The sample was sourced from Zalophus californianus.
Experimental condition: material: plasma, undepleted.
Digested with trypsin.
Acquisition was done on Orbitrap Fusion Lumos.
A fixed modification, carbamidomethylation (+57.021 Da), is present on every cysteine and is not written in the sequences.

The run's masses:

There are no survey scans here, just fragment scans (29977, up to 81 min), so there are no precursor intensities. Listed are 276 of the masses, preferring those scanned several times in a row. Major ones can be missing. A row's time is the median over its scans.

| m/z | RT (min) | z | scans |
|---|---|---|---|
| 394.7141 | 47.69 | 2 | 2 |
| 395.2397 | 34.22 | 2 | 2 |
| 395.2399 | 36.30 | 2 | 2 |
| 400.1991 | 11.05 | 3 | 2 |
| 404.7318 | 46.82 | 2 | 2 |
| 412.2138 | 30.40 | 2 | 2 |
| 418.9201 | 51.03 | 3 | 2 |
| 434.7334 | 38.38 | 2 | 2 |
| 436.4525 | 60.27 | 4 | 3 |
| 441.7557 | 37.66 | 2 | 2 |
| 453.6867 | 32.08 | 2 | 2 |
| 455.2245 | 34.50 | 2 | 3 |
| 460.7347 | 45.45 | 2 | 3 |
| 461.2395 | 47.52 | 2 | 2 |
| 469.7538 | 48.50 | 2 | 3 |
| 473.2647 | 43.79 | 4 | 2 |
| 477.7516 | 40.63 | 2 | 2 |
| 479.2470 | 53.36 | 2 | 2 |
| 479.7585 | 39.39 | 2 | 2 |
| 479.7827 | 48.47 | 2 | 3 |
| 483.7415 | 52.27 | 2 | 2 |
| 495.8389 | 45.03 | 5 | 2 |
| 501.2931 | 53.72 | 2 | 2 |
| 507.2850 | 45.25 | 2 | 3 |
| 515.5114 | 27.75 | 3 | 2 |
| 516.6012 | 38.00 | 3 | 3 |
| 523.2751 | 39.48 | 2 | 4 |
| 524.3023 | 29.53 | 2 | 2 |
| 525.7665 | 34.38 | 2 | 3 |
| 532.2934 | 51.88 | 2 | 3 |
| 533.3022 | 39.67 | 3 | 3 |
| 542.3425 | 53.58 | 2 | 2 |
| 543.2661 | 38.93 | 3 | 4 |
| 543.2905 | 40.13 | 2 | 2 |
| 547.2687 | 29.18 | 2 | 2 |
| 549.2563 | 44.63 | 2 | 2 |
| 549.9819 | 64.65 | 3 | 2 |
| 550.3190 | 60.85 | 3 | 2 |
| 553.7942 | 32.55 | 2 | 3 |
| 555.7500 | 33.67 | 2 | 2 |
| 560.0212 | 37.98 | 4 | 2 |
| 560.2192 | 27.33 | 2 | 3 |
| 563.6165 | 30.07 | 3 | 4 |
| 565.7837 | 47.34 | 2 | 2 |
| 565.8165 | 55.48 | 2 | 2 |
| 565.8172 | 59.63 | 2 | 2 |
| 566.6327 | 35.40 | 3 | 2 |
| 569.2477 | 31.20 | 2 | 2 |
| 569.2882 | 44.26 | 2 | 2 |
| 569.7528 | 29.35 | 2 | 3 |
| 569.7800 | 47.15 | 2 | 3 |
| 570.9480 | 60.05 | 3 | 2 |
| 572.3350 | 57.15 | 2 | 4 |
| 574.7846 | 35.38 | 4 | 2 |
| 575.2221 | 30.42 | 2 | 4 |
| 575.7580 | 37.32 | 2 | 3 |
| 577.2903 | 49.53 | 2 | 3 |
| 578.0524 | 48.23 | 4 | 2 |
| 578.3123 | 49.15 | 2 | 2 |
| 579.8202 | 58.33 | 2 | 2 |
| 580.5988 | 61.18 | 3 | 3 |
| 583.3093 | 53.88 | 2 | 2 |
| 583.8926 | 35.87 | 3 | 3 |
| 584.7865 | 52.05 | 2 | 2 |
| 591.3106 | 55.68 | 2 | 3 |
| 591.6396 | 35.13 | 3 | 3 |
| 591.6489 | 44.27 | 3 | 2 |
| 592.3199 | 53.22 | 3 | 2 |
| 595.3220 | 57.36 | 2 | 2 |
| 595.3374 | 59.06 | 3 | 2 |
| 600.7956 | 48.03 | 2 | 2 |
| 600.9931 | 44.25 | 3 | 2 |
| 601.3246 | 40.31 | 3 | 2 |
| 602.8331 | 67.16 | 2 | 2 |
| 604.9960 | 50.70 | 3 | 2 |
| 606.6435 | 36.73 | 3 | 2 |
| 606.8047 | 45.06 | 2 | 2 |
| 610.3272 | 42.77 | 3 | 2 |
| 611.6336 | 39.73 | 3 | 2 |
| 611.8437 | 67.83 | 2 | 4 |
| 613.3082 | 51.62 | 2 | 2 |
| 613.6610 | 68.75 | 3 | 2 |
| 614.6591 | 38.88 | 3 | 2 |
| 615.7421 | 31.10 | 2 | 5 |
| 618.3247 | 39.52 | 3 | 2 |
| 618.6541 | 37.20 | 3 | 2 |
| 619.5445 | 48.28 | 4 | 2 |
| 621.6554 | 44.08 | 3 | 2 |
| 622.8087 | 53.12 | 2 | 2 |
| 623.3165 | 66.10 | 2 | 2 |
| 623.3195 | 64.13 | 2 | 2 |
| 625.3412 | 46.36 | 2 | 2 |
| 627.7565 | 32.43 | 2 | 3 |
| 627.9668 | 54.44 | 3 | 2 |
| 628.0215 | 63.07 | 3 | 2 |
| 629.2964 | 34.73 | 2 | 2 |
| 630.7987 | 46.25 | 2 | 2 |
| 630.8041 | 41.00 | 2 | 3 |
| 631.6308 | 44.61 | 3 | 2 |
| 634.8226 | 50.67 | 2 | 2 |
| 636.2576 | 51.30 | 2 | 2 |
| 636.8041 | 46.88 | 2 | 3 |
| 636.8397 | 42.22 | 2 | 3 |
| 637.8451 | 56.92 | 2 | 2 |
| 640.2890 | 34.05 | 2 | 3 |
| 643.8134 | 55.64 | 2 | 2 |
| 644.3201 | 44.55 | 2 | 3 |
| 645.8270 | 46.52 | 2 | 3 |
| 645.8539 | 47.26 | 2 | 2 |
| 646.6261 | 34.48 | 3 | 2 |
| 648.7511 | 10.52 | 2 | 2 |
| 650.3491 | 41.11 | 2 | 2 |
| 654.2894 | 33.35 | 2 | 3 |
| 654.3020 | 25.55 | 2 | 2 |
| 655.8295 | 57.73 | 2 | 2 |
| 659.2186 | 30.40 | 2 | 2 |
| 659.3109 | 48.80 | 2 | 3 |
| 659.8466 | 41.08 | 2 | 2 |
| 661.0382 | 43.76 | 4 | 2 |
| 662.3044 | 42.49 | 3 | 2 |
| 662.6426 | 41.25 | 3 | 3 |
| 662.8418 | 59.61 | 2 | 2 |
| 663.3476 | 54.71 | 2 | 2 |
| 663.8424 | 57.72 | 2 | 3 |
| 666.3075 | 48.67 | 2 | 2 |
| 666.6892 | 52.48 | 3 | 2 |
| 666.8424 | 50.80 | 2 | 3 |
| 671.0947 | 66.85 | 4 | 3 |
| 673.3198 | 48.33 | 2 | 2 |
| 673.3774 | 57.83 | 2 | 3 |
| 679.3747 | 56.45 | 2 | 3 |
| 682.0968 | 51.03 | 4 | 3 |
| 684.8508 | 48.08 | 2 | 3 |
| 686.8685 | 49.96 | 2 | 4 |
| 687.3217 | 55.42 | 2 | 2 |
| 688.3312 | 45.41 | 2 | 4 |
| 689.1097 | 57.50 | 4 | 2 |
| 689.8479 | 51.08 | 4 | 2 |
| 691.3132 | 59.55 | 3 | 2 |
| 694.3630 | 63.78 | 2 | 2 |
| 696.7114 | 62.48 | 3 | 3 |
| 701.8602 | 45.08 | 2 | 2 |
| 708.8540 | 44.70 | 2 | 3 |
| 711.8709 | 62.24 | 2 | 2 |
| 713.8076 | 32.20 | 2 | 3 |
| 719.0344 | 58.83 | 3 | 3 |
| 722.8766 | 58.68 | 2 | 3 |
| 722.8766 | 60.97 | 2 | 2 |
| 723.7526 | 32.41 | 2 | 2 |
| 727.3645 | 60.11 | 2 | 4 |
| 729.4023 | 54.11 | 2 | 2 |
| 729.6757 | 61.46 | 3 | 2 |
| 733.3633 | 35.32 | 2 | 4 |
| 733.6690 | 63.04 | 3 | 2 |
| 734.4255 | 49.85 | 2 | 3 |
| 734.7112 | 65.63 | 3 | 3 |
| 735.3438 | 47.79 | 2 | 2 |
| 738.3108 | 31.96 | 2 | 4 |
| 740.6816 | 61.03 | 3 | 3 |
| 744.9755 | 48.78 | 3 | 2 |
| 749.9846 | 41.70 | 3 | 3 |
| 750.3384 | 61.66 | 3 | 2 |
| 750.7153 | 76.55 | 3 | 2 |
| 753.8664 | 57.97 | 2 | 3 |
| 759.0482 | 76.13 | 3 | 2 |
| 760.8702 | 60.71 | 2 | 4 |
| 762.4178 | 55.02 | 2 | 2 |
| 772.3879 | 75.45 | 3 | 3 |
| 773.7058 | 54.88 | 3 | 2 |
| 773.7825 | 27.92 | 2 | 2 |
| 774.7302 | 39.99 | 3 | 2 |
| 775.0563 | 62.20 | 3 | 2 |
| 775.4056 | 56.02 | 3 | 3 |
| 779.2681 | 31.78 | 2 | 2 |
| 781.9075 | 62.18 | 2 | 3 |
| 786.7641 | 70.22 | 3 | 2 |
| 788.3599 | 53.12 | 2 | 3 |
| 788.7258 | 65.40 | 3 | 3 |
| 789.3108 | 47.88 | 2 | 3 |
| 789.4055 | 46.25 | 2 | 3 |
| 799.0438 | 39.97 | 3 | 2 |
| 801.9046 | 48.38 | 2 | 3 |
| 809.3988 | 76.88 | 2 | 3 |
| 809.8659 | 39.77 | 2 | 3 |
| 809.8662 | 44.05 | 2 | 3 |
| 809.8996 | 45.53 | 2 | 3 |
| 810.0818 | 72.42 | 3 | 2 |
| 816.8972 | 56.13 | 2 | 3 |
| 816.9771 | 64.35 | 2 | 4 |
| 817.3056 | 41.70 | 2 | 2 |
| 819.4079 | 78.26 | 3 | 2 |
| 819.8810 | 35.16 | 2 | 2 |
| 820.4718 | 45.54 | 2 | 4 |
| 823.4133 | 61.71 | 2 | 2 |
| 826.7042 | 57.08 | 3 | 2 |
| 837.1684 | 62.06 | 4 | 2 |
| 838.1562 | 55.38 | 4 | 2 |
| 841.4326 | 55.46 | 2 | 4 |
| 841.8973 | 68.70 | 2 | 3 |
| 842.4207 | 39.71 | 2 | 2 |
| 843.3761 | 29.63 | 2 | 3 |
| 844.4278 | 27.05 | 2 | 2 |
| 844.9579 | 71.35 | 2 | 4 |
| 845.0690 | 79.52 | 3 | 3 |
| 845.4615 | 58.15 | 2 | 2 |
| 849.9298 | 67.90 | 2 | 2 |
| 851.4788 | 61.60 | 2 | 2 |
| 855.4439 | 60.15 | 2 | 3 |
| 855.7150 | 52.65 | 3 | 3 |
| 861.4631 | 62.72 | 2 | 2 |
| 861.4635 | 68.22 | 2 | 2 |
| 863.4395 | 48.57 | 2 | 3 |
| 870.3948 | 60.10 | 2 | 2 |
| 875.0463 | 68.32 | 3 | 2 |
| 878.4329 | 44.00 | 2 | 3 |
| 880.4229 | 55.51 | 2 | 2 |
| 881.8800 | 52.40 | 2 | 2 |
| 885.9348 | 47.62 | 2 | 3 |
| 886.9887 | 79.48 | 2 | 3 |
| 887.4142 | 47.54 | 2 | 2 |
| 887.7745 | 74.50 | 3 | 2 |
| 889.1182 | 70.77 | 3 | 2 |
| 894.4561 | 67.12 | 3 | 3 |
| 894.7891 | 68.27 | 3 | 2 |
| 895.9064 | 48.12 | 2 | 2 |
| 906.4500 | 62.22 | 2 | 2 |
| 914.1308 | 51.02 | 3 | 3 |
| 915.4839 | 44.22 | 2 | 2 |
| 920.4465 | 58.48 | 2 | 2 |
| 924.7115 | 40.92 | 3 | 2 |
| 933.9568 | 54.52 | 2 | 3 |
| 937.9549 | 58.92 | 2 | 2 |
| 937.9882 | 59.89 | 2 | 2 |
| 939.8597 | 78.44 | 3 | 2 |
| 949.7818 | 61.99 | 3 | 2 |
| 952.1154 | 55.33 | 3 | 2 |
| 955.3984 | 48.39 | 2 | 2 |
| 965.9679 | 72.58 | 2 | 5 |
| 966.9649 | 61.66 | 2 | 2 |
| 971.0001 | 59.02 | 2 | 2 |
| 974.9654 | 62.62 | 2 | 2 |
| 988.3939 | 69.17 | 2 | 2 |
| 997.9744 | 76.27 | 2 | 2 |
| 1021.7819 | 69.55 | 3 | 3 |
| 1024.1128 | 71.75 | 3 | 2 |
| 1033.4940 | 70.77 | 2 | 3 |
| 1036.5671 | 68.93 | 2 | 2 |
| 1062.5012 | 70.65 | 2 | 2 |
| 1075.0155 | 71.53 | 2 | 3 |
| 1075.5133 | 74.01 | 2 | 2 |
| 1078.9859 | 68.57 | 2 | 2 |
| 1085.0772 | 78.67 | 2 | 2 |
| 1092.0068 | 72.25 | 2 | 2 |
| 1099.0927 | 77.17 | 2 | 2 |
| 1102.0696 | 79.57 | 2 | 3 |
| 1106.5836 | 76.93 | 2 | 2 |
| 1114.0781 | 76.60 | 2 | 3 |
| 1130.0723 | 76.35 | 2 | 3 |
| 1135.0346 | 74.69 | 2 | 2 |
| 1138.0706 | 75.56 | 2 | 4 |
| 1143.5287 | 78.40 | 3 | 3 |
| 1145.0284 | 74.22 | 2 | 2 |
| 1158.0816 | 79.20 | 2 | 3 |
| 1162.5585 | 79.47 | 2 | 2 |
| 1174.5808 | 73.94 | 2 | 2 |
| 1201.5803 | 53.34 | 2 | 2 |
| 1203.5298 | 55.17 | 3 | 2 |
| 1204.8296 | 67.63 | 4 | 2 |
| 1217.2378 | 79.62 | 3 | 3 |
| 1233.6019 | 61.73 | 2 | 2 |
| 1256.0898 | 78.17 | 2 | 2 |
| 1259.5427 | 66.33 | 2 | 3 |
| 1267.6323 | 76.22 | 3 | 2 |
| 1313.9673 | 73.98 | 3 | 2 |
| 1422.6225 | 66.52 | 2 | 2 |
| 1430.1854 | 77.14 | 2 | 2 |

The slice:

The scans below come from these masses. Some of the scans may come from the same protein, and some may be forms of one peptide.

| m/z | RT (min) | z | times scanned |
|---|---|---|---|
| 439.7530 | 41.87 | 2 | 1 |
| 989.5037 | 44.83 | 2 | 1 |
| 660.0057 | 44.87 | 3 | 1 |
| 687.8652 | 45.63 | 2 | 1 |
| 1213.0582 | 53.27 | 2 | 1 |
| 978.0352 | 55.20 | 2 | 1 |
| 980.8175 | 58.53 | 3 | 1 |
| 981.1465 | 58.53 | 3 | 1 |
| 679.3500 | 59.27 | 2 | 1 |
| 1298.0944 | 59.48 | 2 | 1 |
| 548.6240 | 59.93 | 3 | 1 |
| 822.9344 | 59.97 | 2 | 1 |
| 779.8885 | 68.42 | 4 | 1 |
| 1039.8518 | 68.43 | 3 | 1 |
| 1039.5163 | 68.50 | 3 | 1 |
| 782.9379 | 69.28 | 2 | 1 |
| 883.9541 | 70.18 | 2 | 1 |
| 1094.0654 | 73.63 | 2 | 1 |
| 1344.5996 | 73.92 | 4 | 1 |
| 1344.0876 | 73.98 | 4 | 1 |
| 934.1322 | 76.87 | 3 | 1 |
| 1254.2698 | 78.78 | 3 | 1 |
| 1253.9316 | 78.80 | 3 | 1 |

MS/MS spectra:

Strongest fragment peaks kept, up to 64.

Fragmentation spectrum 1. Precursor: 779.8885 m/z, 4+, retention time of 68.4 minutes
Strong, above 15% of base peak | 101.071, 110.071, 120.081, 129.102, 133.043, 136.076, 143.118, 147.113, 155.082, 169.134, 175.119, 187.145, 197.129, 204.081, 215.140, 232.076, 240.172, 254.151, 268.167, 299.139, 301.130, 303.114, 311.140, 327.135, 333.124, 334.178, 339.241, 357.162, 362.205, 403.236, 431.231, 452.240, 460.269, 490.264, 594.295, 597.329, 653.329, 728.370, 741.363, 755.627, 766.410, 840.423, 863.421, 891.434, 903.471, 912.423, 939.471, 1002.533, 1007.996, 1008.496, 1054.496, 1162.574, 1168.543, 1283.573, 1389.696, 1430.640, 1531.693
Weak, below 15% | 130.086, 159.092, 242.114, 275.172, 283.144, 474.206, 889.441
Annotation: 147.113: y1 | 275.172: y3 | 362.205: y4 | 490.264: y5 | 653.329: y6 | 766.410: y7 | 903.471: y8 | 452.240: y8(2+) | 1002.533: y9 | 1162.574: y10 | 1389.696: y12 | 939.471: y17(2+) | 1007.996: y18(2+) | 197.129: b2 | 254.151: b3 | 840.423: b7 | 129.102: y1-H2O | 130.086: y1-NH3 | 169.134: a2 | 155.082: int PG | 268.167: int PGL | 283.144: int YF-CO | 299.139: int YY-CO | 301.130: int YH | 311.140: int YF | 327.135: int YY | 334.178: int GLY | 431.231: int PGLY | 474.206: int YYF | 594.295: int PGLYY | 741.363: int PGLYYF | 101.071: imm Q | 110.071: imm H | 120.081: imm F | 133.043: imm C(cam) | 136.076: imm Y | 1008.496: y18(2+) iso1
Top candidate: VPGLYYFVYHTSQTANLCVHLYQSGAK [very strong]
Source protein: Complement C1q subcomponent subunit C (C1QC, A0A6P9FJZ0)

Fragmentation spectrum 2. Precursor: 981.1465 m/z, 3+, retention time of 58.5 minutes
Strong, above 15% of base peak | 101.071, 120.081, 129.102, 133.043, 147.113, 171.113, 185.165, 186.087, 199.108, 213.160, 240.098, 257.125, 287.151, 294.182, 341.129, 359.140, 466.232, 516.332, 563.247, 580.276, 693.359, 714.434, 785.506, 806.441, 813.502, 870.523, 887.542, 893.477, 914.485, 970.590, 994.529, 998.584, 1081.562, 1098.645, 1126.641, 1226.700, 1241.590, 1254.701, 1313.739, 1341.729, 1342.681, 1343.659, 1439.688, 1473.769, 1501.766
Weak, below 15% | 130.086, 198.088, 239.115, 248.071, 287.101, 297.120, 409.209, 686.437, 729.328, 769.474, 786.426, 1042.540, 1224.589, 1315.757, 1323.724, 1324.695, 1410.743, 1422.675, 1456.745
Annotation: 147.113: y1 | 294.182: y2 | 409.209: y3 | 466.232: y4 | 580.276: y5 | 693.359: y6 | 806.441: y7 | 893.477: y8 | 994.529: y9 | 1081.562: y10 | 1241.590: y11 | 1439.688: y13 | 213.160: b2 | 516.332: b4 | 714.434: b6 | 813.502: b7 | 870.523: b8 | 998.584: b9 | 1126.641: b10 | 1254.701: b11 | 1341.729: b12 | 1501.766: b13 | 129.102: y1-H2O | 130.086: y1-NH3 | 563.247: y5-NH3 | 1422.675: y13-NH3 | 1323.724: b12-H2O | 1324.695: b12-NH3 | 185.165: a2 | 686.437: a6 | 785.506: a7 | 970.590: a9 | 1098.645: a10 | 1226.700: a11 | 1313.739: a12 | 1473.769: a13 | 171.113: int PT-CO | 186.087: int GQ | 199.108: int PT | 248.071: int SC | 257.125: int QQ | 287.101: int NGD | 341.129: int CPT-H2O | 359.140: int CPT | 101.071: imm Q | 120.081: imm F | 133.043: imm C(cam)
Top candidate: VLFRPTVGQQQSCPTCSTSLLNGDFK picked at isotope +1 [very strong]
Source protein: Inter-alpha-trypsin inhibitor heavy chain H1 (ITIH1, A0A6J2CEM9)

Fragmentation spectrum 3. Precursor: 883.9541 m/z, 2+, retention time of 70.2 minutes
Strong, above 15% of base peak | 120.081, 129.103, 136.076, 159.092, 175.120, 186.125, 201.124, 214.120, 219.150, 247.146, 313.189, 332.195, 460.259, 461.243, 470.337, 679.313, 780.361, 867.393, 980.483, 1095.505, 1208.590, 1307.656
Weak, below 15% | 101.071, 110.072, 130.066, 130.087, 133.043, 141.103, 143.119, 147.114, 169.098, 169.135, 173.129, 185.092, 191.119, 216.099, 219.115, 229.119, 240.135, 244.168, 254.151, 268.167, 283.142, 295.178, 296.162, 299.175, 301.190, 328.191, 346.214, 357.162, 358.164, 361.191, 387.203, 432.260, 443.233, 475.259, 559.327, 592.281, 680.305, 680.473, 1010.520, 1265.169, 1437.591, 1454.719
Annotation: 147.114: y1 | 332.195: y3 | 461.243: y4 | 592.281: y5 | 679.313: y6 | 780.361: y7 | 867.393: y8 | 980.483: y9 | 1095.505: y10 | 1208.590: y11 | 1307.656: y12 | 1454.719: y13 | 214.120: b2 | 313.189: b3 | 460.259: b4 | 559.327: b5 | 129.103: y1-H2O | 130.087: y1-NH3 | 295.178: b3-H2O | 296.162: b3-NH3 | 443.233: b4-NH3 | 186.125: a2 | 173.129: int IS-CO | 201.124: int IS | 219.150: int VF-CO | 229.119: int ID | 247.146: int VF | 328.191: int VID | 346.214: int VVF | 475.259: int FVID | 101.071: imm Q | 120.081: imm F
Top candidate: NVVFVIDISTSMEGQK [very strong]
Source protein: Inter-alpha-trypsin inhibitor heavy chain H1 (ITIH1, A0A6J2CEM9)

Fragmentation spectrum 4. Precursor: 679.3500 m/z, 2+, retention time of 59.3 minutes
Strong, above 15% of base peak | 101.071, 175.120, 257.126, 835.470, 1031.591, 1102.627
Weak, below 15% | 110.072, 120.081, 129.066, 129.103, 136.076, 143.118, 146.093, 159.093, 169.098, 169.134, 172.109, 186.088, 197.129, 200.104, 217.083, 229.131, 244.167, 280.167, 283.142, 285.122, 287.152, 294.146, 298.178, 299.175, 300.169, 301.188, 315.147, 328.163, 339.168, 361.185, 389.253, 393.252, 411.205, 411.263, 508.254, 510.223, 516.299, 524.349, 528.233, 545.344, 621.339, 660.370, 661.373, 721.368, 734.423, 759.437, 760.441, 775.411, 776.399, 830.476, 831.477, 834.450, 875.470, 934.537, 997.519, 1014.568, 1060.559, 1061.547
Annotation: 175.120: y1 | 389.253: y3 | 545.344: y5 | 660.370: y6 | 759.437: y7 | 830.476: y8 | 528.233: b5 | 294.146: b3-H2O | 510.223: b5-H2O | 101.071: imm Q
Top candidate: [Gln->pyro-Glu]-QTVDTAVDGVTIR [strong]
Source protein: Inter-alpha-trypsin inhibitor heavy chain H1 (ITIH1, A0A6J2CEM9)

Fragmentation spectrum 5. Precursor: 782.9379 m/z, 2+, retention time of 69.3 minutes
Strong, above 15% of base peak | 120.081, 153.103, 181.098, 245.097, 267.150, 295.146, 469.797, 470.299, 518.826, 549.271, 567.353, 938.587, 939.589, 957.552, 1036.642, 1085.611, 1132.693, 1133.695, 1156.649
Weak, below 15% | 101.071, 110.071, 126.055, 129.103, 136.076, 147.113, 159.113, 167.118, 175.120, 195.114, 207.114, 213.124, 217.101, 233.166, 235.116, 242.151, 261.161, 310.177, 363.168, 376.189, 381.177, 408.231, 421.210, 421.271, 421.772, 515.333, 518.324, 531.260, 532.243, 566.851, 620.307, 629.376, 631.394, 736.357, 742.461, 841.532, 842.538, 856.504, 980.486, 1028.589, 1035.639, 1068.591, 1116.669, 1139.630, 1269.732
Annotation: 175.120: y1 | 515.333: y5 | 629.376: y6 | 742.461: y7 | 856.504: y8 | 957.552: y9 | 1028.589: y10 | 1085.611: y11 | 1156.649: y12 | 1269.732: y13 | 295.146: b2 | 408.231: b3 | 1068.591: y11-NH3 | 1139.630: y12-NH3 | 267.150: a2 | 242.151: int LAG | 120.081: imm F
Top candidate: FFLAGATNLNGGLLR picked at isotope +1 [very strong]
Source protein: Inter-alpha-trypsin inhibitor heavy chain H1 (ITIH1, A0A6J2CEM9)

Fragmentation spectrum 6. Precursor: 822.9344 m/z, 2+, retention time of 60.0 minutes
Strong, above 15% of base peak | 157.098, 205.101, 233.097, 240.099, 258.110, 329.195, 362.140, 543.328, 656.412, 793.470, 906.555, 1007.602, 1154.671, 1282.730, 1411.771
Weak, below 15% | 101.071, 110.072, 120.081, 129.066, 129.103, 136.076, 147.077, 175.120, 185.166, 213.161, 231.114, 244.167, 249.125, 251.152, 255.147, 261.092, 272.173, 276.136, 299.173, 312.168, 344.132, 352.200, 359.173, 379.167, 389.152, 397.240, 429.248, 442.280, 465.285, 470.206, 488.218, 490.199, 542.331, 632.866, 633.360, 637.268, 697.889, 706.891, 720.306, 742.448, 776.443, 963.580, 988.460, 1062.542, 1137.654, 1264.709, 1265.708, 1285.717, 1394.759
Annotation: 175.120: y1 | 272.173: y2 | 329.195: y3 | 442.280: y4 | 543.328: y5 | 656.412: y6 | 793.470: y7 | 397.240: y7(2+) | 906.555: y8 | 1007.602: y9 | 1154.671: y10 | 1282.730: y11 | 1411.771: y12 | 233.097: b2 | 362.140: b3 | 490.199: b4 | 637.268: b5 | 988.460: b8 | 255.147: y2-NH3 | 312.168: y3-NH3 | 776.443: y7-NH3 | 1137.654: y10-NH3 | 1265.708: y11-NH3 | 632.866: y11-H2O(2+) | 633.360: y11-NH3(2+) | 1394.759: y12-NH3 | 344.132: b3-H2O | 720.306: b6-H2O | 205.101: a2 | 231.114: int FT-H2O | 240.099: int EQ-H2O | 249.125: int FT | 251.152: int IH | 258.110: int EQ | 261.092: int ME | 276.136: int QF | 352.200: int TIH | 389.152: int MEQ | 465.285: int TIHL | 101.071: imm Q | 110.072: imm H | 120.081: imm F
Top candidate: TMEQFTIHLTIGPR picked at isotope +1 [very strong]
Source protein: Inter-alpha-trypsin inhibitor heavy chain H1 (ITIH1, A0A6J2CEM9)

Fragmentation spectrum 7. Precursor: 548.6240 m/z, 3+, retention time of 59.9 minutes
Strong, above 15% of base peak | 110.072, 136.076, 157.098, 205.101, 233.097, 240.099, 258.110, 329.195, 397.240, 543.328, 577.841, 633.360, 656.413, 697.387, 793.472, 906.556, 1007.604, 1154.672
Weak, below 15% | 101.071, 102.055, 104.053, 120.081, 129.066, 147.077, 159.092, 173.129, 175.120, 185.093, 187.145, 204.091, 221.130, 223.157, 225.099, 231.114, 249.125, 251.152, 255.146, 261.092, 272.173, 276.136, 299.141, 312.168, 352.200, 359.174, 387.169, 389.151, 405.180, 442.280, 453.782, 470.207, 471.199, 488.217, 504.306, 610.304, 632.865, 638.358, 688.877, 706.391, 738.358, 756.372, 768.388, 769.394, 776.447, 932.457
Annotation: 175.120: y1 | 272.173: y2 | 329.195: y3 | 442.280: y4 | 543.328: y5 | 656.413: y6 | 793.472: y7 | 397.240: y7(2+) | 906.556: y8 | 453.782: y8(2+) | 1007.604: y9 | 504.306: y9(2+) | 1154.672: y10 | 577.841: y10(2+) | 706.391: y12(2+) | 233.097: b2 | 255.146: y2-NH3 | 312.168: y3-NH3 | 776.447: y7-NH3 | 632.865: y11-H2O(2+) | 633.360: y11-NH3(2+) | 697.387: y12-H2O(2+) | 205.101: a2 | 221.130: int FT-CO | 223.157: int IH-CO | 231.114: int FT-H2O | 240.099: int EQ-H2O | 249.125: int FT | 251.152: int IH | 258.110: int EQ | 261.092: int ME | 276.136: int QF | 352.200: int TIH | 387.169: int EQF-H2O | 389.151: int MEQ | 405.180: int EQF | 101.071: imm Q | 102.055: imm E | 104.053: imm M | 110.072: imm H | 120.081: imm F
Top candidate: TMEQFTIHLTIGPR [very strong]
Source protein: Inter-alpha-trypsin inhibitor heavy chain H1 (ITIH1, A0A6J2CEM9)

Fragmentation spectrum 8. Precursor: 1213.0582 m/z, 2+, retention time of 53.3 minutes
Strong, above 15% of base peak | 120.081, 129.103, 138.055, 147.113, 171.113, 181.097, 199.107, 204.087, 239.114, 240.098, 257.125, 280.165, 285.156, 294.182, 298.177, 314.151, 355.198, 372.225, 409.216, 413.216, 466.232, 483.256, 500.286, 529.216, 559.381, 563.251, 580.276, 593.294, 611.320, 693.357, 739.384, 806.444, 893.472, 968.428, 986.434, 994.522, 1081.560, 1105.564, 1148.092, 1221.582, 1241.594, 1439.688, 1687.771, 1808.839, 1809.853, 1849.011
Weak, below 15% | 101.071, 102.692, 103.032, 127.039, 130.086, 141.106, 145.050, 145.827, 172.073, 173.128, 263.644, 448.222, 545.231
Annotation: 147.113: y1 | 294.182: y2 | 409.216: y3 | 466.232: y4 | 580.276: y5 | 693.357: y6 | 806.444: y7 | 893.472: y8 | 994.522: y9 | 1081.560: y10 | 1241.594: y11 | 1439.688: y13 | 199.107: b2 | 298.177: b3 | 355.198: b4 | 483.256: b5 | 611.320: b6 | 739.384: b7 | 986.434: b9 | 129.103: y1-H2O | 130.086: y1-NH3 | 448.222: y4-H2O | 563.251: y5-NH3 | 181.097: b2-H2O | 280.165: b3-H2O | 968.428: b9-H2O | 171.113: a2 | 172.073: int NG | 257.125: int QQ | 285.156: int VGQ | 413.216: int VGQQ | 101.071: imm Q | 120.081: imm F
Top candidate: PTVGQQQSCPTCSTSLLNGDFK [very strong]
Source protein: Inter-alpha-trypsin inhibitor heavy chain H1 (ITIH1, A0A6J2CEM9)

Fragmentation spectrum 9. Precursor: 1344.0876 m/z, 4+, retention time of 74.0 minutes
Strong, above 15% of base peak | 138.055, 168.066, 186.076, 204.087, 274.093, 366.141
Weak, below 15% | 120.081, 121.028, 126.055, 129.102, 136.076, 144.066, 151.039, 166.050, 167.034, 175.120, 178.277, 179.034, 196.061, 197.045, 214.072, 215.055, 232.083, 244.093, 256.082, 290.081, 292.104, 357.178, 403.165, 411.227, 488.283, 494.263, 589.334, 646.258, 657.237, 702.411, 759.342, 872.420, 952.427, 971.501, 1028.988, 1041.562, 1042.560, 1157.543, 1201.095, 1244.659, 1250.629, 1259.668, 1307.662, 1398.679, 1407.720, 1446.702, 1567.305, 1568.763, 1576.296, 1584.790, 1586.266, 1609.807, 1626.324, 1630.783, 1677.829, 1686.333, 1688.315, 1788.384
Annotation: 488.283: y4 | 589.334: y5 | 702.411: y6 | 1041.562: y9 | 1259.668: y11 | 244.093: b2 | 357.178: b3 | 646.258: b5 | 759.342: b6 | 872.420: b7 | 971.501: b8 | 1028.988: b17(2+) | 129.102: y1-H2O | 138.055: ox HexNAc fragment | 144.066: ox HexNAc fragment | 168.066: ox HexNAc-2H2O | 186.076: ox HexNAc-H2O | 204.087: ox HexNAc | 274.093: ox NeuAc-H2O | 292.104: ox NeuAc | 366.141: ox HexHexNAc | 657.237: ox HexHexNAcNeuAc | 1584.790: Y0(2+) | 1686.333: Y1(2+) | 290.081: int CE | 403.165: int LCE | 120.081: imm F | 1042.560: y9 iso1
Top candidate: DQLCELLVANNHFAHFFAPQN[Glycan:HexNAc4Hex5NeuAc2]LTNLNK [strong]
Source protein: Inter-alpha-trypsin inhibitor heavy chain H1 (ITIH1, A0A6J2CEM9)

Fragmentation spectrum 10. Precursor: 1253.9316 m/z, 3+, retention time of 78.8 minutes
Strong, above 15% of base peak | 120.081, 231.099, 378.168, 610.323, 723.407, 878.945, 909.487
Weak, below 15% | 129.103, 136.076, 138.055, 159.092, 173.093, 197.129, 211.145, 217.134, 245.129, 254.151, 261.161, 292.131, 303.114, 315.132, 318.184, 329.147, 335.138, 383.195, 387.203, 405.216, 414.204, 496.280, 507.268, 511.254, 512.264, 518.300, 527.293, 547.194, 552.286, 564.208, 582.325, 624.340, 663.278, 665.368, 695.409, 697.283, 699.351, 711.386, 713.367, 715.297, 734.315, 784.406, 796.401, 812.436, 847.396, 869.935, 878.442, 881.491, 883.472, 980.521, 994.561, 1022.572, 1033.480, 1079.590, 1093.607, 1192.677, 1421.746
Annotation: 231.099: y2 | 378.168: y3 | 211.145: b2 | 496.280: b5 | 624.340: b6 | 723.407: b7 | 909.487: b8 | 1022.572: b9 | 1093.607: b10 | 1192.677: b11 | 1421.746: b13 | 695.409: a7 | 881.491: a8 | 197.129: int PV | 217.134: int FP-CO | 245.129: int FP | 254.151: int PVG | 261.161: int FL | 292.131: int FSG | 303.114: int NGM | 315.132: int GEQ | 318.184: int GFL | 329.147: int VND | 335.138: int YNG | 383.195: int PVGE | 405.216: int SGFL | 414.204: int VGEQ | 511.254: int PVGEQ | 610.323: int PVGEQV | 120.081: imm F | 136.076: imm Y | 159.092: imm W
Top candidate: LPVGEQVWLAVNDYNGMVGTEGSDSVFSGFLLFPD [strong]
Source protein: Complement C1q subcomponent subunit C (C1QC, A0A6P9FJZ0)

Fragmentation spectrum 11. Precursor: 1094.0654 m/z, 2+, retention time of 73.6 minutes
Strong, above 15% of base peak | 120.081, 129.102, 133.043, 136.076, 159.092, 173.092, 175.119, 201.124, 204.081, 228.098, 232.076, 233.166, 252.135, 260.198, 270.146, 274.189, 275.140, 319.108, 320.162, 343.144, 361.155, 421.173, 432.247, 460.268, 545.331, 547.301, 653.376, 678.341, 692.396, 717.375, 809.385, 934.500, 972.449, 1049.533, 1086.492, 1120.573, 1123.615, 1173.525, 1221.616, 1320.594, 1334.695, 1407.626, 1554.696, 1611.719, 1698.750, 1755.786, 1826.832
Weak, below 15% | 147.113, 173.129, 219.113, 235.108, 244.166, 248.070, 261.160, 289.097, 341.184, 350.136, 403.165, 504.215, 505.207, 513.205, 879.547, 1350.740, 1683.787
Annotation: 147.113: y1 | 260.198: y2 | 432.247: y4 | 545.331: y5 | 692.396: y6 | 934.500: y9 | 1049.533: y10 | 1120.573: y11 | 1221.616: y12 | 1334.695: y13 | 173.092: b2 | 320.162: b3 | 129.102: y1-H2O | 1407.626: b14-NH3 | 350.136: int SDF | 421.173: int SDFA | 120.081: imm F
Top candidate: TAFISDFAITADGNAFIGDIK [strong]
Source protein: Inter-alpha-trypsin inhibitor heavy chain H1 (ITIH1, A0A6J2CEM9)

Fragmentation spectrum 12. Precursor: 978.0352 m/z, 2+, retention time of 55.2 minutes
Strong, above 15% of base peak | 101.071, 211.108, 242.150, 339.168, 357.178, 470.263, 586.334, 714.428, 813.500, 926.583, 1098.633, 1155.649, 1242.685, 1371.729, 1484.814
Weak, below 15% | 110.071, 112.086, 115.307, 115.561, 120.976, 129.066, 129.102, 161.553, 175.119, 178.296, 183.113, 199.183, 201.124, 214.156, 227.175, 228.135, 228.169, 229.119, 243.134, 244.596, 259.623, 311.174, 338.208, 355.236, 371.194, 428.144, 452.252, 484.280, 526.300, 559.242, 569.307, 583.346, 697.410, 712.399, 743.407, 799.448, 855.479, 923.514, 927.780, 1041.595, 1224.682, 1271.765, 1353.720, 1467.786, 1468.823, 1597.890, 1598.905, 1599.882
Annotation: 175.119: y1 | 714.428: y6 | 1599.882: y15 | 243.134: b2 | 484.280: b4 | 697.410: y6-NH3 | 338.208: b3-H2O | 101.071: imm Q | 112.086: imm R-NH3
Top candidate: LELQQLSTPSSGGVNRIR [very weak]; else RAELLEQALSNAQGRAAR picked at isotope +1 [very weak]
More than one peptide fits the precursor and some of the fragments.

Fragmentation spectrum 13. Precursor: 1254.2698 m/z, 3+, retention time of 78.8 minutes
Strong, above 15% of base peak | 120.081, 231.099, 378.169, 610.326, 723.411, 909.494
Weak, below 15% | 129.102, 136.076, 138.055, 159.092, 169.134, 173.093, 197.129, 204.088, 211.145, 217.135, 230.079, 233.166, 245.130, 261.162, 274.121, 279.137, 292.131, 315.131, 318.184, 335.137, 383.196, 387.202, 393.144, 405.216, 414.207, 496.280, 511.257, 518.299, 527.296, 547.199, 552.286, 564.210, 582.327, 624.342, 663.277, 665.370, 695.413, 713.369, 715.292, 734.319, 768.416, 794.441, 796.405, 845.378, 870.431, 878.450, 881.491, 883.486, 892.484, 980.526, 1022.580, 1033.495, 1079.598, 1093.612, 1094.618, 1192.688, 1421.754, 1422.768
Annotation: 231.099: y2 | 378.169: y3 | 211.145: b2 | 496.280: b5 | 624.342: b6 | 723.411: b7 | 909.494: b8 | 1022.580: b9 | 1093.612: b10 | 1192.688: b11 | 1421.754: b13 | 695.413: a7 | 881.491: a8 | 169.134: int PV-CO | 197.129: int PV | 217.135: int FP-CO | 230.079: int ND | 233.166: int FL-CO | 245.130: int FP | 261.162: int FL | 274.121: int FSG-H2O | 292.131: int FSG | 315.131: int GEQ | 318.184: int GFL | 335.137: int YNG | 383.196: int PVGE | 393.144: int NDY | 405.216: int SGFL | 511.257: int PVGEQ | 610.326: int PVGEQV | 120.081: imm F | 136.076: imm Y | 159.092: imm W | 1094.618: b10 iso1 | 1422.768: b13 iso1
Top candidate: LPVGEQVWLAVNDYNGMVGTEGSDSVFSGFLLFPD picked at isotope +1 [strong]
Source protein: Complement C1q subcomponent subunit C (C1QC, A0A6P9FJZ0)

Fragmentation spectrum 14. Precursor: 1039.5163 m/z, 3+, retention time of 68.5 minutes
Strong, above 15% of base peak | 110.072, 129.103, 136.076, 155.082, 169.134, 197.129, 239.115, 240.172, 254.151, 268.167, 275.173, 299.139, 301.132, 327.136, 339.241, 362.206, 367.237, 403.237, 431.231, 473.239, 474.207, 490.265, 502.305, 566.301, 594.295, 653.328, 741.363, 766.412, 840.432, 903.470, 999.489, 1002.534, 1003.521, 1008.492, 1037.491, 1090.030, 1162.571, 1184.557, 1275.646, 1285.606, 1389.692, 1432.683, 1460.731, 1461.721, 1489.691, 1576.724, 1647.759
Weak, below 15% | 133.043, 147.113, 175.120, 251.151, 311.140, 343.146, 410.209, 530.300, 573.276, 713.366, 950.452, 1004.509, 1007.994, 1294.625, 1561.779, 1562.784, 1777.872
Same neutral mass as scan 1, at another charge and at about the same time. Recurring here: that scan's y5, y6, y7, y8, y9, y10, y12 and y18(2+).
Annotation: 147.113: y1 | 275.173: y3 | 362.206: y4 | 490.265: y5 | 653.328: y6 | 766.412: y7 | 903.470: y8 | 1002.534: y9 | 1162.571: y10 | 1275.646: y11 | 1389.692: y12 | 1460.731: y13 | 1561.779: y14 | 1007.994: y18(2+) | 197.129: b2 | 254.151: b3 | 367.237: b4 | 530.300: b5 | 840.432: b7 | 129.103: y1-H2O | 473.239: y5-NH3 | 573.276: y10-NH3(2+) | 999.489: y18-NH3(2+) | 1285.606: y22-NH3(2+) | 169.134: a2 | 339.241: a4 | 502.305: a5 | 155.082: int PG | 239.115: int HT | 251.151: int HL | 268.167: int PGL | 299.139: int YY-CO | 301.132: int YH | 311.140: int YF | 327.136: int YY | 410.209: int YFV | 431.231: int PGLY | 474.207: int YYF | 594.295: int PGLYY | 741.363: int PGLYYF | 110.072: imm H | 133.043: imm C(cam) | 136.076: imm Y | 1008.492: y18(2+) iso1 | 1562.784: y14 iso1
Top candidate: VPGLYYFVYHTSQTANLCVHLYQSGAK [very strong]
Source protein: Complement C1q subcomponent subunit C (C1QC, A0A6P9FJZ0)

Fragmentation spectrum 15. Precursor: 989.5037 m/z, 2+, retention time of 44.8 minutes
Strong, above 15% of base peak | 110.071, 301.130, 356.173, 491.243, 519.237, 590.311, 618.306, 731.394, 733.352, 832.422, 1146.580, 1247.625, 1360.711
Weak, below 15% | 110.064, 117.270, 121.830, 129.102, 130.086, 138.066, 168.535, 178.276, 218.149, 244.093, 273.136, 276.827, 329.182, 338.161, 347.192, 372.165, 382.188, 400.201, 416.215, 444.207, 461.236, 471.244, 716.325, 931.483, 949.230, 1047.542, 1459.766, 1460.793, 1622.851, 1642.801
Annotation: 218.149: y2 | 347.192: y3 | 461.236: y4 | 733.352: y7 | 931.483: y9 | 1247.625: y12 | 1360.711: y13 | 1459.766: y14 | 1622.851: y15 | 356.173: b3 | 519.237: b4 | 618.306: b5 | 731.394: b6 | 832.422: b7 | 1047.542: b9 | 1146.580: b10 | 129.102: y1-H2O | 130.086: y1-NH3 | 329.182: y3-H2O | 444.207: y4-NH3 | 716.325: y7-NH3 | 338.161: b3-H2O | 491.243: a4 | 590.311: a5 | 244.093: int NE | 273.136: int HY-CO | 301.130: int HY | 372.165: int AHY | 400.201: int HYV | 416.215: int TSQV | 110.071: imm H
Top candidate: FAHYVITSQVVNSANEAK [very strong]
Source protein: Inter-alpha-trypsin inhibitor heavy chain H1 (ITIH1, A0A6J2CEM9)

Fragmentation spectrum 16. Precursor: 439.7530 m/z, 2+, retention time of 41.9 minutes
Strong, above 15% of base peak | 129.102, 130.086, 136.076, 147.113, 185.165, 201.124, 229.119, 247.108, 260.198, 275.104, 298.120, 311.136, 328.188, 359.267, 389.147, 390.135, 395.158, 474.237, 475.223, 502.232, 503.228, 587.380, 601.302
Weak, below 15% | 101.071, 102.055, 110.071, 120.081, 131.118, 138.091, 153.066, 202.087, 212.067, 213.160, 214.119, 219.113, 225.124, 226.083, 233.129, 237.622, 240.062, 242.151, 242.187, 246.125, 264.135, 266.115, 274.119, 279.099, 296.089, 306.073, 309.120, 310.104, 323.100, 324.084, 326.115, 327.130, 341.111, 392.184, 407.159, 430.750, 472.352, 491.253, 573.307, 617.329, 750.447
Annotation: 147.113: y1 | 260.198: y2 | 359.267: y3 | 472.352: y4 | 587.380: y5 | 750.447: y6 | 407.159: b3 | 129.102: y1-H2O | 130.086: y1-NH3 | 242.187: y2-H2O | 274.119: b2-H2O | 275.104: b2-NH3 | 389.147: b3-H2O | 390.135: b3-NH3 | 502.232: b4-H2O | 601.302: b5-H2O | 101.071: a1 | 264.135: a2 | 430.750: parent-H2O(2+) | 185.165: int IV-CO | 201.124: int DI-CO | 213.160: int IV | 229.119: int DI | 279.099: int YD | 328.188: int DIV | 392.184: int YDI | 491.253: int YDIV | 136.076: imm Y
Top candidate: QYDIVIK [very strong]
Source protein: Inter-alpha-trypsin inhibitor heavy chain H1 (ITIH1, A0A6J2CEM9)

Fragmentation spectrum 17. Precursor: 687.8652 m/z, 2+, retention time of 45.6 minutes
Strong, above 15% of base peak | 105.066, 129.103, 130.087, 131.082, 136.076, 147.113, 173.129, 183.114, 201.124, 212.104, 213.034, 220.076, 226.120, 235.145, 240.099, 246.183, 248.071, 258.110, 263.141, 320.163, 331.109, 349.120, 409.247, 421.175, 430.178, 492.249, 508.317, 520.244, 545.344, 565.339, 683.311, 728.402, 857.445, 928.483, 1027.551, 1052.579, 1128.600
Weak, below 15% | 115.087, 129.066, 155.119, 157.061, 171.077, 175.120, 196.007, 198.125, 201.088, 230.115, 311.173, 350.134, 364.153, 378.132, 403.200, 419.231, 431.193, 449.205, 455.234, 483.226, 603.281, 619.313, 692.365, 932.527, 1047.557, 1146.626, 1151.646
Annotation: 175.120: y1 | 545.344: y5 | 230.115: b2 | 1128.600: y11-NH3 | 212.104: b2-H2O | 311.173: b3-H2O
Top candidate: QTVDTAVDGVTIR [strong]
Source protein: Inter-alpha-trypsin inhibitor heavy chain H1 (ITIH1, A0A6J2CEM9)
Looks chimeric with: SCTVAEYGVYVK, 2+, precursor 688.33. Ions: 147.113: y1 | 246.183: y2 | 248.071: b2 | 349.120: b3 | 409.247: y3 | 508.317: y4 | 565.339: y5 | 728.402: y6 | 857.445: y7 | 928.483: y8 | 1027.551: y9

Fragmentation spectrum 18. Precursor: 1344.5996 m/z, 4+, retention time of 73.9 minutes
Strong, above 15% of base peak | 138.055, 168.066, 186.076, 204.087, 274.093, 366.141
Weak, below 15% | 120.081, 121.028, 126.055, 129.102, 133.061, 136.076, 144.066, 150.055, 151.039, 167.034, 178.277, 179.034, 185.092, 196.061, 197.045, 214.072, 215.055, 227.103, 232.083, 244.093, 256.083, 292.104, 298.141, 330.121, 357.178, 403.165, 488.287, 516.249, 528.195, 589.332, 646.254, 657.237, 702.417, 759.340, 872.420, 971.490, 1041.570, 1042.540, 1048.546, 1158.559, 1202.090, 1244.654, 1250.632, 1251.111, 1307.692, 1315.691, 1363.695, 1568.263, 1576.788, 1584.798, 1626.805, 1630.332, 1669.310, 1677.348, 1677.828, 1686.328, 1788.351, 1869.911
Annotation: 488.287: y4 | 589.332: y5 | 702.417: y6 | 1041.570: y9 | 244.093: b2 | 357.178: b3 | 646.254: b5 | 759.340: b6 | 872.420: b7 | 971.490: b8 | 129.102: y1-H2O | 138.055: ox HexNAc fragment | 144.066: ox HexNAc fragment | 168.066: ox HexNAc-2H2O | 186.076: ox HexNAc-H2O | 204.087: ox HexNAc | 274.093: ox NeuAc-H2O | 292.104: ox NeuAc | 366.141: ox HexHexNAc | 528.195: ox Hex2HexNAc | 657.237: ox HexHexNAcNeuAc | 1584.798: Y0(2+) | 1686.328: Y1(2+) | 403.165: int LCE | 516.249: int LCEL | 120.081: imm F
Top candidate: DQLCELLVANNHFAHFFAPQN[Glycan:HexNAc4Hex5NeuAc2]LTNLNK picked at isotope +2 [strong]
Source protein: Inter-alpha-trypsin inhibitor heavy chain H1 (ITIH1, A0A6J2CEM9)

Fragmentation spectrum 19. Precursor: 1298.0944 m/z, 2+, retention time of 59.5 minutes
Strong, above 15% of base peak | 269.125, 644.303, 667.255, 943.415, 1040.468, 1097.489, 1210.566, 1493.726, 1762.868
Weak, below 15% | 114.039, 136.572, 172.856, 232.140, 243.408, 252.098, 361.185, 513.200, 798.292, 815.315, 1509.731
Annotation: 232.140: y2 | 361.185: y3 | 644.303: y6 | 943.415: y9 | 1040.468: y10 | 1097.489: y11 | 1210.566: y12 | 1493.726: y15 | 1762.868: y18 | 269.125: b3 | 252.098: b3-NH3 | 815.315: b9-H2O
Top candidate: NGPMGTSGMP[Oxidation]GVP[Oxidation]GLIGPP[Oxidation]GEPGEEGR [very weak]
Source protein: Complement C1q subcomponent subunit C (C1QC, A0A6P9FJZ0), if the peptide is right

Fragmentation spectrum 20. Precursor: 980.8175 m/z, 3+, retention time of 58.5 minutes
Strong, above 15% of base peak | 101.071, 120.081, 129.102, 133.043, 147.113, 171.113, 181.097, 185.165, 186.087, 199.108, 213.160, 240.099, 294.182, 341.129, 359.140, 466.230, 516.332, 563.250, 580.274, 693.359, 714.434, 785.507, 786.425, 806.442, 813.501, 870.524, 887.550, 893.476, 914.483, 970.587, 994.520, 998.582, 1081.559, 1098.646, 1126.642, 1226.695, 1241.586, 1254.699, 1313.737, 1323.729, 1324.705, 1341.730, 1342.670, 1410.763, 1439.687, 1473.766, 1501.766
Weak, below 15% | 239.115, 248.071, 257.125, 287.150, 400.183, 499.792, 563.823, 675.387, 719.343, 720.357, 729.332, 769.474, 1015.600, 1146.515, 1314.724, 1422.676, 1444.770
Relative to scan 8, the neutral mass is about 515.33 Da heavier. Shared peaks include that scan's y5, y6, y7, y8, y9, y10, y11 and y13. Moved by the same mass: scan 8's b2 to 714.434 (b6 here), b3 to 813.501 (b7 here), b4 to 870.524 (b8 here), b5 to 998.582 (b9 here), b6 to 1126.642 (b10 here).
Annotation: 147.113: y1 | 294.182: y2 | 466.230: y4 | 580.274: y5 | 693.359: y6 | 806.442: y7 | 893.476: y8 | 994.520: y9 | 1081.559: y10 | 1241.586: y11 | 1439.687: y13 | 213.160: b2 | 516.332: b4 | 714.434: b6 | 813.501: b7 | 870.524: b8 | 998.582: b9 | 499.792: b9(2+) | 1126.642: b10 | 563.823: b10(2+) | 1254.699: b11 | 1341.730: b12 | 1501.766: b13 | 129.102: y1-H2O | 563.250: y5-NH3 | 1323.729: b12-H2O | 1324.705: b12-NH3 | 185.165: a2 | 785.507: a7 | 970.587: a9 | 1098.646: a10 | 1313.737: a12 | 1473.766: a13 | 171.113: int PT-CO | 181.097: int PT-H2O | 186.087: int GQ | 199.108: int PT | 248.071: int SC | 257.125: int QQ | 341.129: int CPT-H2O | 359.140: int CPT | 400.183: int LNGD | 101.071: imm Q | 120.081: imm F | 133.043: imm C(cam)
Top candidate: VLFRPTVGQQQSCPTCSTSLLNGDFK [very strong]
Source protein: Inter-alpha-trypsin inhibitor heavy chain H1 (ITIH1, A0A6J2CEM9)

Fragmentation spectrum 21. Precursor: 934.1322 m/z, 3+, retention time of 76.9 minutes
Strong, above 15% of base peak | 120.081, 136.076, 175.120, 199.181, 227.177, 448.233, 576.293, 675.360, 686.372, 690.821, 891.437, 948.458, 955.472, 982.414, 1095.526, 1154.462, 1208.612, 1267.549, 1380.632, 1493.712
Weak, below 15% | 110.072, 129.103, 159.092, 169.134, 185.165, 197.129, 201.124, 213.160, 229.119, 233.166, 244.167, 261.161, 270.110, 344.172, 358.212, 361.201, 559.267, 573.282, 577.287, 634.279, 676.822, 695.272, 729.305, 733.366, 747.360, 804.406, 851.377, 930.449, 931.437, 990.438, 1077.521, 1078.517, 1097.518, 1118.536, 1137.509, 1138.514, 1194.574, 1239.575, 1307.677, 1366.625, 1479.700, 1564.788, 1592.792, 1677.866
Annotation: 175.120: y1 | 361.201: y2 | 448.233: y3 | 576.293: y4 | 675.360: y5 | 804.406: y6 | 891.437: y7 | 948.458: y8 | 1095.526: y9 | 1208.612: y10 | 1307.677: y11 | 227.177: b2 | 686.372: b6 | 955.472: b9 | 1118.536: b10 | 1380.632: b12 | 690.821: b12(2+) | 1493.712: b13 | 747.360: b13(2+) | 1592.792: b14 | 344.172: y2-NH3 | 559.267: y4-NH3 | 930.449: y8-H2O | 931.437: y8-NH3 | 1077.521: y9-H2O | 199.181: a2 | 1564.788: a14 | 185.165: int LV-CO | 201.124: int DL-CO | 213.160: int LV | 229.119: int DL | 233.166: int LF-CO | 261.161: int LF | 270.110: int PGD | 695.272: int PGDYFD | 120.081: imm F | 136.076: imm Y | 159.092: imm W | 1078.517: y9-H2O iso1
Top candidate: ILGDMRPGDYFDLVLFGSEVQSWR [very strong]
Source protein: Inter-alpha-trypsin inhibitor heavy chain H1 (ITIH1, A0A6J2CEM9)

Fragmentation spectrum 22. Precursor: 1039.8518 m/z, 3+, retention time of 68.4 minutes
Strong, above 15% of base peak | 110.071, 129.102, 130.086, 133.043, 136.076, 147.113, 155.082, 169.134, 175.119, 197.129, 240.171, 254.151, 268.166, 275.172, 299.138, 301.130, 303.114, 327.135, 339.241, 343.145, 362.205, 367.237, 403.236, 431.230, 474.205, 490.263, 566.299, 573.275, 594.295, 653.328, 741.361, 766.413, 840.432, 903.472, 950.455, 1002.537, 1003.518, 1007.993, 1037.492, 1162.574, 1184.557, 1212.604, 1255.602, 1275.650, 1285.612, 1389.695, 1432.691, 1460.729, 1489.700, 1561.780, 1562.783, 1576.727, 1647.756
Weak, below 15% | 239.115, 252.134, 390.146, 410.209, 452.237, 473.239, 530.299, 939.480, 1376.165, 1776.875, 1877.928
Annotation: 147.113: y1 | 275.172: y3 | 362.205: y4 | 490.263: y5 | 653.328: y6 | 766.413: y7 | 903.472: y8 | 452.237: y8(2+) | 1002.537: y9 | 1162.574: y10 | 1275.650: y11 | 1389.695: y12 | 1460.729: y13 | 1561.780: y14 | 1776.875: y16 | 1877.928: y17 | 1007.993: y18(2+) | 1212.604: y21(2+) | 197.129: b2 | 254.151: b3 | 367.237: b4 | 530.299: b5 | 840.432: b7 | 129.102: y1-H2O | 130.086: y1-NH3 | 473.239: y5-NH3 | 573.275: y10-NH3(2+) | 1285.612: y22-NH3(2+) | 169.134: a2 | 339.241: a4 | 155.082: int PG | 239.115: int HT | 268.166: int PGL | 299.138: int YY-CO | 301.130: int YH | 327.135: int YY | 410.209: int YFV | 431.230: int PGLY | 474.205: int YYF | 594.295: int PGLYY | 741.361: int PGLYYF | 110.071: imm H | 133.043: imm C(cam) | 136.076: imm Y | 1562.783: y14 iso1
Top candidate: VPGLYYFVYHTSQTANLCVHLYQSGAK picked at isotope +1 [very strong]
Source protein: Complement C1q subcomponent subunit C (C1QC, A0A6P9FJZ0)

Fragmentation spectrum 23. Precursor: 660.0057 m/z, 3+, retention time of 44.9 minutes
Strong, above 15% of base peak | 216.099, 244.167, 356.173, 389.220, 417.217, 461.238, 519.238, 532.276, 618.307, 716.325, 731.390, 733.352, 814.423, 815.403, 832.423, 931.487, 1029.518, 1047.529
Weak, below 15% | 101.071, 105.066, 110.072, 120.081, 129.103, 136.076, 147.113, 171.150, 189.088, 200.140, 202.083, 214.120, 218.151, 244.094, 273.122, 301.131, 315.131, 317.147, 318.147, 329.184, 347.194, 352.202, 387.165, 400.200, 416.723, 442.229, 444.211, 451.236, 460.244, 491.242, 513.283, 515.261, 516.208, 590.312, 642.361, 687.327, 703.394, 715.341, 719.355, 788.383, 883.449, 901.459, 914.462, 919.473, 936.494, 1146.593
The same neutral mass as scan 15, at another charge and at about the same time. Recurring here: scan 15's b6, b9, b10, y2, y3, y4, y7 and y9.
Annotation: 147.113: y1 | 218.151: y2 | 347.194: y3 | 461.238: y4 | 532.276: y5 | 733.352: y7 | 931.487: y9 | 356.173: b3 | 519.238: b4 | 618.307: b5 | 731.390: b6 | 416.723: b7(2+) | 919.473: b8 | 460.244: b8(2+) | 1047.529: b9 | 1146.593: b10 | 129.103: y1-H2O | 200.140: y2-H2O | 329.184: y3-H2O | 444.211: y4-NH3 | 715.341: y7-H2O | 716.325: y7-NH3 | 914.462: y9-NH3 | 814.423: b7-H2O | 901.459: b8-H2O | 451.236: b8-H2O(2+) | 1029.518: b9-H2O | 515.261: b9-H2O(2+) | 491.242: a4 | 590.312: a5 | 703.394: a6 | 189.088: int TS | 202.083: int NS | 214.120: int VN | 216.099: int SQ | 244.094: int NE | 273.122: int NSA | 301.131: int HY | 315.131: int ANE | 317.147: int TSQ | 387.165: int NSAN | 400.200: int HYV | 513.283: int HYVI | 101.071: imm Q | 110.072: imm H | 120.081: imm F | 136.076: imm Y
Top candidate: FAHYVITSQVVNSANEAK [very strong]
Source protein: Inter-alpha-trypsin inhibitor heavy chain H1 (ITIH1, A0A6J2CEM9)

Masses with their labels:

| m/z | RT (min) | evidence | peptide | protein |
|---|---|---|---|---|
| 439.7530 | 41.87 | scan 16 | QYDIVIK | ITIH1 |
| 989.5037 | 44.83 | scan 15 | FAHYVITSQVVNSANEAK | ITIH1 |
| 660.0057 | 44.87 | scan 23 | FAHYVITSQVVNSANEAK | ITIH1 |
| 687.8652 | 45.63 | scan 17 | QTVDTAVDGVTIR | ITIH1 |
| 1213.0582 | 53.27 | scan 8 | PTVGQQQSCPTCSTSLLNGDFK | ITIH1 |
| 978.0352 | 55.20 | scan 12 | LELQQLSTPSSGGVNRIR (only a guess) | - |
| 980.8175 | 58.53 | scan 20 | VLFRPTVGQQQSCPTCSTSLLNGDFK | ITIH1 |
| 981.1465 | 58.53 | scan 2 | VLFRPTVGQQQSCPTCSTSLLNGDFK picked at isotope +1 | ITIH1 |
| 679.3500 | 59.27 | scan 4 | [Gln->pyro-Glu]-QTVDTAVDGVTIR | ITIH1 |
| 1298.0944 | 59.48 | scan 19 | NGPMGTSGMP[Oxidation]GVP[Oxidation]GLIGPP[Oxidation]GEPGEEGR (only a guess) | C1QC, if the peptide is right |
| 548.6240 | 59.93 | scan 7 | TMEQFTIHLTIGPR | ITIH1 |
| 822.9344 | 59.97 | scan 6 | TMEQFTIHLTIGPR picked at isotope +1 | ITIH1 |
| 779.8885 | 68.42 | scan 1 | VPGLYYFVYHTSQTANLCVHLYQSGAK | C1QC |
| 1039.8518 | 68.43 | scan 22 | VPGLYYFVYHTSQTANLCVHLYQSGAK picked at isotope +1 | C1QC |
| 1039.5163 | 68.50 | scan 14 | VPGLYYFVYHTSQTANLCVHLYQSGAK | C1QC |
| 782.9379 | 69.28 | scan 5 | FFLAGATNLNGGLLR picked at isotope +1 | ITIH1 |
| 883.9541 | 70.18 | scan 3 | NVVFVIDISTSMEGQK | ITIH1 |
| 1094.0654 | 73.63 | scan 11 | TAFISDFAITADGNAFIGDIK | ITIH1 |
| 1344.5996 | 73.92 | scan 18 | DQLCELLVANNHFAHFFAPQN[Glycan:HexNAc4Hex5NeuAc2]LTNLNK picked at isotope +2 | ITIH1 |
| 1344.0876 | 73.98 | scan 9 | DQLCELLVANNHFAHFFAPQN[Glycan:HexNAc4Hex5NeuAc2]LTNLNK | ITIH1 |
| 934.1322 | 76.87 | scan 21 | ILGDMRPGDYFDLVLFGSEVQSWR | ITIH1 |
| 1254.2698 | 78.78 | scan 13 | LPVGEQVWLAVNDYNGMVGTEGSDSVFSGFLLFPD picked at isotope +1 | C1QC |
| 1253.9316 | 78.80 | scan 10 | LPVGEQVWLAVNDYNGMVGTEGSDSVFSGFLLFPD | C1QC |

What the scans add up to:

- Scans 1, 10, 13, 14 and 22: 2 peptides of Complement C1q subcomponent subunit C (C1QC, A0A6P9FJZ0). These scans cover residues 162-188 and 211-245 of its 245 residues. Scan 19 may belong here too.
- Scans 2, 3, 4, 5, 6, 7, 8, 9, 11, 15, 16, 17, 18, 20, 21 and 23: 11 peptides of Inter-alpha-trypsin inhibitor heavy chain H1 (ITIH1, A0A6J2CEM9). These scans cover residues 41-53, 65-82, 93-113, 141-154, 173-179, 242-267, 275-317, 328-351 and 372-386 of its 921 residues.